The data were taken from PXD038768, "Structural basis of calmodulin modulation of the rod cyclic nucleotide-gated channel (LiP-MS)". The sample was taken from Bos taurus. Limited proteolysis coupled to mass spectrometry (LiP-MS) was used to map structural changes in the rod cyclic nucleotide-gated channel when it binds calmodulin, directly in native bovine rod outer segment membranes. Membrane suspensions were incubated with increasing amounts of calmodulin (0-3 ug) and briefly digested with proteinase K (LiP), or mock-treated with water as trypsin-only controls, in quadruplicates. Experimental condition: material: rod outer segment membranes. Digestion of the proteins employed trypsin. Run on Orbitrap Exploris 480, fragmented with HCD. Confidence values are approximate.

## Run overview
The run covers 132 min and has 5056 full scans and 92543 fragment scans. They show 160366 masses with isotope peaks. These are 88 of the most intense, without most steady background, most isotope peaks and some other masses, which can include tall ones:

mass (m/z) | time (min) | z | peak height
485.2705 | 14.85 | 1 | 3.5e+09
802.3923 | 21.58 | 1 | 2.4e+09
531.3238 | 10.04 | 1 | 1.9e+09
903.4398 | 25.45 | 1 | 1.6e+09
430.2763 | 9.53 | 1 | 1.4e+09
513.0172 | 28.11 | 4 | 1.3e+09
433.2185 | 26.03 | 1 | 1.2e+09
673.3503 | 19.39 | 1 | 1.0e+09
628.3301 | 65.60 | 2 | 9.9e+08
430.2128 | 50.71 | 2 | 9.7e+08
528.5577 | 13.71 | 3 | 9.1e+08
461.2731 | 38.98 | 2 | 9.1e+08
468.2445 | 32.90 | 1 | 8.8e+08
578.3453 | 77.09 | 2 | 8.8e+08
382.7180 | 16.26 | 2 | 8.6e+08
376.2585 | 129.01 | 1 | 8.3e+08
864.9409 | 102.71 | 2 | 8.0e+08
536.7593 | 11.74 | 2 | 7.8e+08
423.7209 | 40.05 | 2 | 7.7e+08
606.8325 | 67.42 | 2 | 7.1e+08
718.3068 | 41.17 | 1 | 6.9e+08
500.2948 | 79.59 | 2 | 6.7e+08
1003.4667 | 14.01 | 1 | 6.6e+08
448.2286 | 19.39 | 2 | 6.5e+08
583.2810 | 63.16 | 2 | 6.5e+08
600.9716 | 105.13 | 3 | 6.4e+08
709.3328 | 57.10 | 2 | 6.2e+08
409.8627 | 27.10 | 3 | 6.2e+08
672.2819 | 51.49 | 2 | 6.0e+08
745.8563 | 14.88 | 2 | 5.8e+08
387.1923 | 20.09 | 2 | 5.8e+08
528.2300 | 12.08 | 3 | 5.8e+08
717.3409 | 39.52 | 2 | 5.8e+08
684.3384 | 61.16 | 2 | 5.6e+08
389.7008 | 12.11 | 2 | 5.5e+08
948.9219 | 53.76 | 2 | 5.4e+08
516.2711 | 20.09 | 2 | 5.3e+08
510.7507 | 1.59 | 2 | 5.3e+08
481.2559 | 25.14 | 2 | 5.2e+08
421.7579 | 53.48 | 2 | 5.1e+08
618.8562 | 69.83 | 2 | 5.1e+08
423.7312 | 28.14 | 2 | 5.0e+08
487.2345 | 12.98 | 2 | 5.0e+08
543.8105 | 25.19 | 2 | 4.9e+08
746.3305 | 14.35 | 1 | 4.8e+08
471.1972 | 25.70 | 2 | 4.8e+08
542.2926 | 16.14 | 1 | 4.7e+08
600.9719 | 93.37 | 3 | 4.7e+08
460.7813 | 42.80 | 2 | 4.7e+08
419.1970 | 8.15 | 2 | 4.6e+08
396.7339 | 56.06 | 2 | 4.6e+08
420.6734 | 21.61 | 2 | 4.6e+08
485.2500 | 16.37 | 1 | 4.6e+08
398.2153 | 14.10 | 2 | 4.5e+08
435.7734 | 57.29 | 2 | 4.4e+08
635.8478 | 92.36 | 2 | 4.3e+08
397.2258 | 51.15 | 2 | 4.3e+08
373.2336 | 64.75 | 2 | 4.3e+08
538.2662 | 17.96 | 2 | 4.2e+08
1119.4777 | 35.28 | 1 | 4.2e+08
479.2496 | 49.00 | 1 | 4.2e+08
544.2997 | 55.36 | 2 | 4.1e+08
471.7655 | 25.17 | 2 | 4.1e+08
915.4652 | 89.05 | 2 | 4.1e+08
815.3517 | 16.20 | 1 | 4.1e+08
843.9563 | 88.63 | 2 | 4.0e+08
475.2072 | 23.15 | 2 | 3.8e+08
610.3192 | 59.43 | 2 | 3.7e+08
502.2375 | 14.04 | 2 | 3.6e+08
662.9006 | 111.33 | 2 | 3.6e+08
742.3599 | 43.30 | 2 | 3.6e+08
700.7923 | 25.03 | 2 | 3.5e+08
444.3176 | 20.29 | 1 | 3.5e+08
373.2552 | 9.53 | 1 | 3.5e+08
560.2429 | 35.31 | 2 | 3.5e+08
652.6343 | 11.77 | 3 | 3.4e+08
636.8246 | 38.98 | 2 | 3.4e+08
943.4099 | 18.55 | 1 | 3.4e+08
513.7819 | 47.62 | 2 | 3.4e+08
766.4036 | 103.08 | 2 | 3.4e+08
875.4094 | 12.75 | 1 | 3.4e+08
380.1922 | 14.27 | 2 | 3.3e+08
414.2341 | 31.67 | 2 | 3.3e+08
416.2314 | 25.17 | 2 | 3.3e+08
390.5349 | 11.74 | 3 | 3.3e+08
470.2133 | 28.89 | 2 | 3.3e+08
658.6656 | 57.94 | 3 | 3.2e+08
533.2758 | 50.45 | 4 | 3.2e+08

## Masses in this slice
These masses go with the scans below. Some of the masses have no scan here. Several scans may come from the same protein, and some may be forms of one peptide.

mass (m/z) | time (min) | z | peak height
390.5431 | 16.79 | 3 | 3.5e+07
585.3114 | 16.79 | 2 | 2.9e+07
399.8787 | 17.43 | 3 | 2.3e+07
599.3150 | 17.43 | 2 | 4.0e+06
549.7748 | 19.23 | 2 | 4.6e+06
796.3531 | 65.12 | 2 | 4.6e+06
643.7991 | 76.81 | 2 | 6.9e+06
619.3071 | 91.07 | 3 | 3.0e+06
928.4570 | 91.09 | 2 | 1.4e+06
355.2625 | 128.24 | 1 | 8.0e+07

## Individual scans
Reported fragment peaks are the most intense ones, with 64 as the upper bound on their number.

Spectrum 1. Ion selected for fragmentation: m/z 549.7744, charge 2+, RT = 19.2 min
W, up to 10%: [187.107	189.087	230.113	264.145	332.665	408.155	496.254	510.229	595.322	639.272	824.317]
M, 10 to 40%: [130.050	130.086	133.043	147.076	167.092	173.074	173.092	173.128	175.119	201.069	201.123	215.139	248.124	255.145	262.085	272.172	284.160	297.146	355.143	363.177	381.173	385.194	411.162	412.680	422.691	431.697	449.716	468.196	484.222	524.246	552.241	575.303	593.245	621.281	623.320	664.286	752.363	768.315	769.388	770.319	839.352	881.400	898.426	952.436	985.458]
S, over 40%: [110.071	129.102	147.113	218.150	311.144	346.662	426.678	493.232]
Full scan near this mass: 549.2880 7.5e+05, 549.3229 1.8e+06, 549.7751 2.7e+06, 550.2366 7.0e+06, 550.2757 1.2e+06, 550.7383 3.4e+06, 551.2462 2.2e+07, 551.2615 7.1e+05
Suggested sequence: ISEH[+57.0215]VEEAK
Est. probability: 75%
Also possible: n/a
Source protein: Syntaxin-3 (STX3, A0AAA9SF66), if the peptide is right
What each peak is:
147.113 y1
218.150 y2
575.303 y5
769.388 y6
385.194 y6^2
898.426 y7
449.716 y7^2
985.458 y8
493.232 y8^2
201.123 b2
524.246 b4
623.320 b5
752.363 b6
881.400 b7
952.436 b8
129.102 y1-H2O
130.086 y1-NH3
484.222 y8-H2O^2
173.128 a2
496.254 a4
595.322 a5
411.162 internal SEH[+57.0215]
510.229 internal SEH[+57.0215]V
552.241 internal EH[+57.0215]VE
110.071 imm(H)

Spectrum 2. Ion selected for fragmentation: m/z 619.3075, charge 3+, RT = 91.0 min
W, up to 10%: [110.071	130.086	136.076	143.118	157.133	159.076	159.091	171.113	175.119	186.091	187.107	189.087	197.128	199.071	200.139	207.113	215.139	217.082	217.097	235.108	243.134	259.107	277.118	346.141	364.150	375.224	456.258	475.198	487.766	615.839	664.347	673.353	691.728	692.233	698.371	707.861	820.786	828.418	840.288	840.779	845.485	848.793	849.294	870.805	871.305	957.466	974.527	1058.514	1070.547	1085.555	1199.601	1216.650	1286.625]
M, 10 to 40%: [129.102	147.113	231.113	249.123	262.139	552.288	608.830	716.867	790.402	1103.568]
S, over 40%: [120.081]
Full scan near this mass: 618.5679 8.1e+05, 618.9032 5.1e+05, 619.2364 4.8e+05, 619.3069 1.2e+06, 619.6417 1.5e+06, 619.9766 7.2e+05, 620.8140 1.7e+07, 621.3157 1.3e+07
Suggested sequence: EFFSEIEETRVNIDK
Est. probability: 99%
Also possible: n/a
Source protein: Syntaxin-3 (STX3, A0AAA9SF66)
What each peak is:
147.113 y1
262.139 y2
375.224 y3
845.485 y7
974.527 y8
487.766 y8^2
1103.568 y9
552.288 y9^2
1216.650 y10
608.830 y10^2
673.353 y11^2
716.867 y12^2
790.402 y13^2
277.118 b2
129.102 y1-H2O
130.086 y1-NH3
1085.555 y9-H2O
664.347 y11-H2O^2
707.861 y12-H2O^2
259.107 b2-H2O
249.123 a2
189.087 internal SE-CO
199.071 internal SE-H2O
207.113 internal FS-CO
215.139 internal EI-CO
217.082 internal SE
217.097 internal FS-H2O
235.108 internal FS
243.134 internal EI
346.141 internal FSE-H2O
364.150 internal FSE
120.081 imm(F)

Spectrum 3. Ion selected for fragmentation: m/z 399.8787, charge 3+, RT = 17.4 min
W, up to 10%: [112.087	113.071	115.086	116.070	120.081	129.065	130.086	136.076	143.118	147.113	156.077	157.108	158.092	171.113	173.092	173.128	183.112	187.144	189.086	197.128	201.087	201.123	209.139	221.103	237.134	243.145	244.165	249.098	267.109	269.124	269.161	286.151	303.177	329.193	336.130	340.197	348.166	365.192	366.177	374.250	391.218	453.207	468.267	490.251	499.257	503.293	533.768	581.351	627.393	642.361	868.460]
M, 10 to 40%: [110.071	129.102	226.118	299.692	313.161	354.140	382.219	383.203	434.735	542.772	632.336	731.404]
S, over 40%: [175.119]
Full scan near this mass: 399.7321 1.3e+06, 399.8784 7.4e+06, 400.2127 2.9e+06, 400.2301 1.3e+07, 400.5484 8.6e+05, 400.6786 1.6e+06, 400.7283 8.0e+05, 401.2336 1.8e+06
Suggested sequence: ISEHVEEAKR
Est. probability: 99%
Also possible: n/a
Source protein: Syntaxin-3 (STX3, A0AAA9SF66)
What each peak is:
175.119 y1
374.250 y3
503.293 y4
632.336 y5
731.404 y6
868.460 y7
434.735 y7^2
499.257 y8^2
542.772 y9^2
201.123 b2
157.108 y1-H2O
158.092 y1-NH3
243.145 y4-H2O^2
490.251 y8-H2O^2
533.768 y9-H2O^2
183.112 b2-H2O
173.128 a2
173.092 internal EA-CO
201.087 internal EA
209.139 internal HV-CO
237.134 internal HV
249.098 internal EH-H2O
267.109 internal EH
336.130 internal SEH-H2O
348.166 internal EHV-H2O
354.140 internal SEH
366.177 internal EHV
453.207 internal SEHV
110.071 imm(H)
112.087 imm(R-NH3)

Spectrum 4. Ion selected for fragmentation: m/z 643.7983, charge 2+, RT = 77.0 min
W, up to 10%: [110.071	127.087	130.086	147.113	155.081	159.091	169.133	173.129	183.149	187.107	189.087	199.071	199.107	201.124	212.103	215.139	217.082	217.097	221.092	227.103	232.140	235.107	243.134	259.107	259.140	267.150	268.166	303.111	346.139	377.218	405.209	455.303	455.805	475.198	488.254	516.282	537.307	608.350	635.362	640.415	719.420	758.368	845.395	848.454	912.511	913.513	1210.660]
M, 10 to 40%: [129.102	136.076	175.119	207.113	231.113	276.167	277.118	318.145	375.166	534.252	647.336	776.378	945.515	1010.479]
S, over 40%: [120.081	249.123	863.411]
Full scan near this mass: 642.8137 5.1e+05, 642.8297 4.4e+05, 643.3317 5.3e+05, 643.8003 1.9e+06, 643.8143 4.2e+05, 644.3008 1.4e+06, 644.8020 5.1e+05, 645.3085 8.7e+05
Against scan 2, this peptide measures about 569.32 Da lighter. Recurring here: that scan's b2. Shifted by that mass: that scan's y7 to 276.167 (y2 here), y8 to 405.209 (y3 here), y9 to 534.252 (y4 here), y10 to 647.336 (y5 here).
Suggested sequence: EFFSEIEETR
Est. probability: 99%
Also possible: n/a
Source protein: Syntaxin-3 (STX3, A0AAA9SF66)
What each peak is:
175.119 y1
276.167 y2
405.209 y3
534.252 y4
647.336 y5
776.378 y6
863.411 y7
1010.479 y8
277.118 b2
259.140 y2-NH3
758.368 y6-H2O
845.395 y7-H2O
259.107 b2-H2O
249.123 a2
189.087 internal SE-CO
199.071 internal SE-H2O
207.113 internal FS-CO
215.139 internal EI-CO
217.082 internal SE
217.097 internal FS-H2O
235.107 internal FS
243.134 internal EI
120.081 imm(F)

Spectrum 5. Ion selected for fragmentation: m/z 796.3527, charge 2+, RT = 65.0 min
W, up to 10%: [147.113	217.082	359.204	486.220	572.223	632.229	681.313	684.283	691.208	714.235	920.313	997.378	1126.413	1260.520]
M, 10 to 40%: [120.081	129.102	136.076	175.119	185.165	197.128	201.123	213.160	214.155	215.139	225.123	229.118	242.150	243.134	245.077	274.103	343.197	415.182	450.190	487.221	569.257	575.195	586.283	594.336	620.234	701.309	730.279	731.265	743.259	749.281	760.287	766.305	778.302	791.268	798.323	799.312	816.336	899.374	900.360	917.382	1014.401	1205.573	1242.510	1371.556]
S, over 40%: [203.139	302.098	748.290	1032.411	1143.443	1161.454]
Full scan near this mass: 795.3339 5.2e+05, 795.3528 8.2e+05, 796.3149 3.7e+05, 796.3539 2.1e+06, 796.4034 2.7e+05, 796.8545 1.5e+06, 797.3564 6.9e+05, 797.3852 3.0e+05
Suggested sequence: QLTQDDDTDEVEIA
Est. probability: 99%
Also possible: n/a
Source protein: Syntaxin-3 (STX3, A0AAA9SF66)
What each peak is:
203.139 y2
242.150 b2
343.197 b3
586.283 b5
701.309 b6
816.336 b7
917.382 b8
1032.411 b9
1161.454 b10
1260.520 b11
225.123 b2-NH3
569.257 b5-NH3
684.283 b6-NH3
798.323 b7-H2O
799.312 b7-NH3
899.374 b8-H2O
900.360 b8-NH3
1014.401 b9-H2O
1143.443 b10-H2O
1242.510 b11-H2O
1371.556 b12-H2O
214.155 a2

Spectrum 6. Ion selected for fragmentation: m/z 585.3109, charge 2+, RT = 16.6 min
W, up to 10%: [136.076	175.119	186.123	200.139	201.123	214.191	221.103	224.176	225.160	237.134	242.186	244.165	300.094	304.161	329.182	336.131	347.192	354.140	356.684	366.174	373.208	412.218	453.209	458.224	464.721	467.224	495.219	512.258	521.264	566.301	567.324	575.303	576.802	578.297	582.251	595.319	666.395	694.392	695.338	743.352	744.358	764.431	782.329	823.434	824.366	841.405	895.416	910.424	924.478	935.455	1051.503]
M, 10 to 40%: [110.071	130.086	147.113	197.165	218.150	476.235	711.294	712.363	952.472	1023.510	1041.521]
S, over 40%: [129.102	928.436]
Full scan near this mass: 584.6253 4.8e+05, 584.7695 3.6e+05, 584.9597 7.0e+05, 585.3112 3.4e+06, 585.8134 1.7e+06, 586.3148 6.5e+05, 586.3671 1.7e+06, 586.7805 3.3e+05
Suggested sequence: KISEHVEEAK
Est. probability: 99%
Also possible: n/a
Source protein: Syntaxin-3 (STX3, A0AAA9SF66)
What each peak is:
147.113 y1
218.150 y2
347.192 y3
476.235 y4
575.303 y5
712.363 y6
356.684 y6^2
841.405 y7
928.436 y8
464.721 y8^2
1041.521 y9
521.264 y9^2
242.186 b2
595.319 b5
694.392 b6
823.434 b7
412.218 b7^2
952.472 b8
1023.510 b9
512.258 b9^2
129.102 y1-H2O
130.086 y1-NH3
200.139 y2-H2O
201.123 y2-NH3
329.182 y3-H2O
458.224 y4-H2O
695.338 y6-NH3
910.424 y8-H2O
224.176 b2-H2O
225.160 b2-NH3
578.297 b5-NH3
214.191 a2
567.324 a5
666.395 a6
924.478 a8
576.802 precursor-NH3^2
237.134 internal HV
336.131 internal SEH-H2O
354.140 internal SEH
366.174 internal EHV
453.209 internal SEHV
467.224 internal ISEH
495.219 internal EHVE
110.071 imm(H)

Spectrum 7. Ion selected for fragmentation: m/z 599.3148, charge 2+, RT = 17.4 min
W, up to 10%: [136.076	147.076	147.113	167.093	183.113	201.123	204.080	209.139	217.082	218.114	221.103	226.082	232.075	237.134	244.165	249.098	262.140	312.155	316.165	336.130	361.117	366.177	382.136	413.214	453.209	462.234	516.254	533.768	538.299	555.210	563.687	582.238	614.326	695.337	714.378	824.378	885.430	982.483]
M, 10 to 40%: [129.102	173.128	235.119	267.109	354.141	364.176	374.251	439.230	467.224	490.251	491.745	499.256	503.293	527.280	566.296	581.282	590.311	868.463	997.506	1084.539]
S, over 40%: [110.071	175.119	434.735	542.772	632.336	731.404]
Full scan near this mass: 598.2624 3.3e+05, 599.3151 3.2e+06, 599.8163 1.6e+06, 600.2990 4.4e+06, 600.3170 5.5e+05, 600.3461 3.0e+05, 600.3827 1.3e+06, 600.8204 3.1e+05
Same neutral mass as scan 3, in a different charge state and at about the same time. The peaks in common include scan 3's y3, y4, y5, y6, y7, y7^2, y8^2 and y9^2.
Suggested sequence: ISEHVEEAKR
Est. probability: 99%
Also possible: n/a
Source protein: Syntaxin-3 (STX3, A0AAA9SF66)
What each peak is:
175.119 y1
374.251 y3
503.293 y4
632.336 y5
731.404 y6
868.463 y7
434.735 y7^2
997.506 y8
499.256 y8^2
1084.539 y9
542.772 y9^2
201.123 b2
467.224 b4
566.296 b5
695.337 b6
824.378 b7
614.326 y5-H2O
714.378 y6-NH3
490.251 y8-H2O^2
533.768 y9-H2O^2
183.113 b2-H2O
312.155 b3-H2O
173.128 a2
439.230 a4
538.299 a5
590.311 precursor-H2O^2
209.139 internal HV-CO
217.082 internal SE
237.134 internal HV
249.098 internal EH-H2O
267.109 internal EH
336.130 internal SEH-H2O
354.141 internal SEH
366.177 internal EHV
453.209 internal SEHV
110.071 imm(H)

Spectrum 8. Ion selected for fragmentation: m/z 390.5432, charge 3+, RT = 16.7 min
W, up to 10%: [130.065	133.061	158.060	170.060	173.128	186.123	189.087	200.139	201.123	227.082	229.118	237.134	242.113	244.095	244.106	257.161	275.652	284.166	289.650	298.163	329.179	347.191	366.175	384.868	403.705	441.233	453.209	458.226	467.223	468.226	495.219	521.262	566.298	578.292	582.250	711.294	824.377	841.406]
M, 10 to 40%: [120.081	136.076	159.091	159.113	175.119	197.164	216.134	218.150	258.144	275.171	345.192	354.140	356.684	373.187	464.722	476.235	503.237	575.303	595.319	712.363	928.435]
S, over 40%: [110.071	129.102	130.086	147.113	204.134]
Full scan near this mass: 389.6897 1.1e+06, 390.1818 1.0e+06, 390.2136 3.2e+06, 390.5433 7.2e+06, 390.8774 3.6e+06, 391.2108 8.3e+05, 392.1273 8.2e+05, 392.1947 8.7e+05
Same neutral mass as scan 6, at another charge and at about the same time. The peaks in common include scan 6's y4, y5, y6, y6^2, y7, y8, y8^2 and y9^2.
Suggested sequence: KISEHVEEAK
Est. probability: 99%
Also possible: n/a
Source protein: Syntaxin-3 (STX3, A0AAA9SF66)
What each peak is:
147.113 y1
218.150 y2
347.191 y3
476.235 y4
575.303 y5
712.363 y6
356.684 y6^2
841.406 y7
928.435 y8
464.722 y8^2
521.262 y9^2
595.319 b5
298.163 b5^2
129.102 y1-H2O
130.086 y1-NH3
200.139 y2-H2O
201.123 y2-NH3
329.179 y3-H2O
458.226 y4-H2O
824.377 y7-NH3
441.233 b4-NH3
578.292 b5-NH3
289.650 b5-NH3^2
403.705 b7-NH3^2
468.226 b8-NH3^2
384.868 precursor-NH3^3
229.118 internal VE
237.134 internal HV
354.140 internal SEH
366.175 internal EHV
453.209 internal SEHV
467.223 internal ISEH
495.219 internal EHVE
110.071 imm(H)

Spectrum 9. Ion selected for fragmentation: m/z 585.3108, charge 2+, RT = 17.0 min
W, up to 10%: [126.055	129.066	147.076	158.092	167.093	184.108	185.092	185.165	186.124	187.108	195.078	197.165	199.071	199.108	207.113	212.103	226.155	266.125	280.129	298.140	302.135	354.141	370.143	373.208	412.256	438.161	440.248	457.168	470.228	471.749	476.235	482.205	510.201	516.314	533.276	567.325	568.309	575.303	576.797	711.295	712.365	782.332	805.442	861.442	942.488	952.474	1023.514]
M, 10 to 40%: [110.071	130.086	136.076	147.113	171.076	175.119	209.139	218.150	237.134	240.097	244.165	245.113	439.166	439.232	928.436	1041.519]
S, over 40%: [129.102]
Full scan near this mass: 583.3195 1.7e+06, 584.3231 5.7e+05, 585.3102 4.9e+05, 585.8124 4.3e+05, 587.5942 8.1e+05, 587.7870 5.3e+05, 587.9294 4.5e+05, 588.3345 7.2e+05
The same precursor as scan 6 and at about the same time. Shared peaks include scan 6's b9, y1, y2, y4, y5, y6, y8 and y9.
Suggested sequence: KISEHVEEAK
Est. probability: 99%
Also possible: n/a
Source protein: Syntaxin-3 (STX3, A0AAA9SF66)
What each peak is:
147.113 y1
218.150 y2
476.235 y4
575.303 y5
712.365 y6
928.436 y8
1041.519 y9
952.474 b8
1023.514 b9
129.102 y1-H2O
130.086 y1-NH3
440.248 b4-H2O
576.797 precursor-NH3^2
354.141 internal SEH
110.071 imm(H)

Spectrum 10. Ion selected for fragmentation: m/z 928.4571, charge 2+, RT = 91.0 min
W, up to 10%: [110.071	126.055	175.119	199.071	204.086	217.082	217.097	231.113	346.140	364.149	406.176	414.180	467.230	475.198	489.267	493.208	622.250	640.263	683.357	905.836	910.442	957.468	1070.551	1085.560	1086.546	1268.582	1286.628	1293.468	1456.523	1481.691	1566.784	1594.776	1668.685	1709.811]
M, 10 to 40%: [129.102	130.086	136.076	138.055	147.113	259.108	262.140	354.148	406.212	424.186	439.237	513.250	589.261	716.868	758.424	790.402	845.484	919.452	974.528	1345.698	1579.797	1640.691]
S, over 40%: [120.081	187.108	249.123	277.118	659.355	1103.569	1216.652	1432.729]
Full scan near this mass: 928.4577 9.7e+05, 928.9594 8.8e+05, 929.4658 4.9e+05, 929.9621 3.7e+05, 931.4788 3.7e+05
The same neutral mass as scan 2, in a different charge state and at about the same time. Shared peaks include that scan's y1, y2, y7, y8, y9, y10, y12^2 and y13^2.
Suggested sequence: EFFSEIEETRVNIDK
Est. probability: 99%
Also possible: n/a
Source protein: Syntaxin-3 (STX3, A0AAA9SF66)
What each peak is:
147.113 y1
262.140 y2
489.267 y4
845.484 y7
974.528 y8
1103.569 y9
1216.652 y10
1345.698 y11
1432.729 y12
716.868 y12^2
1579.797 y13
790.402 y13^2
277.118 b2
424.186 b3
640.263 b5
1268.582 b10
1481.691 b12
1594.776 b13
1709.811 b14
129.102 y1-H2O
130.086 y1-NH3
1085.560 y9-H2O
1086.546 y9-NH3
259.108 b2-H2O
406.176 b3-H2O
493.208 b4-H2O
622.250 b5-H2O
249.123 a2
1566.784 a13
919.452 precursor-H2O^2
199.071 internal SE-H2O
217.082 internal SE
346.140 internal FSE-H2O
364.149 internal FSE
120.081 imm(F)

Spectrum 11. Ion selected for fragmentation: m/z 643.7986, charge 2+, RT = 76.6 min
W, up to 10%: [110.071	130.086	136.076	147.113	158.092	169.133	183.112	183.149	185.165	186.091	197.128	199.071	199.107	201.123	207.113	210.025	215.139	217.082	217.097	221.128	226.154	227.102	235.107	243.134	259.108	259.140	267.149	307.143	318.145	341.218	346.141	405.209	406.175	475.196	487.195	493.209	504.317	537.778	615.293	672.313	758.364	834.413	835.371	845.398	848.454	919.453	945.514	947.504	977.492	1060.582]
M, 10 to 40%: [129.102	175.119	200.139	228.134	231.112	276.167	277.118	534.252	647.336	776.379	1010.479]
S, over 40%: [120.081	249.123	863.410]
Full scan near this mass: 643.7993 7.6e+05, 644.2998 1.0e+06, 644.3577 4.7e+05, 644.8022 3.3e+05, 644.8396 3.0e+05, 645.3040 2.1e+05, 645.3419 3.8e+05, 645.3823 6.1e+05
The same precursor as scan 4 and at about the same time. Recurring here: that scan's y1, y2, y3, y4, y5, y6, y7 and y8.
Suggested sequence: EFFSEIEETR
Est. probability: 99%
Also possible: n/a
Source protein: Syntaxin-3 (STX3, A0AAA9SF66)
What each peak is:
175.119 y1
276.167 y2
405.209 y3
534.252 y4
647.336 y5
776.379 y6
863.410 y7
1010.479 y8
277.118 b2
158.092 y1-NH3
259.140 y2-NH3
758.364 y6-H2O
845.398 y7-H2O
259.108 b2-H2O
406.175 b3-H2O
493.209 b4-H2O
249.123 a2
199.071 internal SE-H2O
207.113 internal FS-CO
215.139 internal EI-CO
217.082 internal SE
217.097 internal FS-H2O
235.107 internal FS
243.134 internal EI
120.081 imm(F)

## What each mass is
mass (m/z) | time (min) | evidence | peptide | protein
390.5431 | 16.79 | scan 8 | KISEHVEEAK | STX3
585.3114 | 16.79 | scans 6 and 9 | KISEHVEEAK | STX3
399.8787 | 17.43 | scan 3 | ISEHVEEAKR | STX3
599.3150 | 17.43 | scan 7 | ISEHVEEAKR | STX3
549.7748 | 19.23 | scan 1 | ISEH[+57.0215]VEEAK (uncertain) | STX3, if the peptide is right
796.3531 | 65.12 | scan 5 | QLTQDDDTDEVEIA | STX3
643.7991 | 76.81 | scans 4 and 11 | EFFSEIEETR | STX3
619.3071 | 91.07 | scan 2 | EFFSEIEETRVNIDK | STX3
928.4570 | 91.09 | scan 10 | EFFSEIEETRVNIDK | STX3
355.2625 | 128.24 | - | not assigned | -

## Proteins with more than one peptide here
- Scans 2, 3, 4, 5, 6, 7, 8, 9, 10 and 11: 5 peptides of Syntaxin-3 (STX3, A0AAA9SF66). These scans cover residues 12-25 and 34-58 of its 299 residues. Scan 1 may belong here too.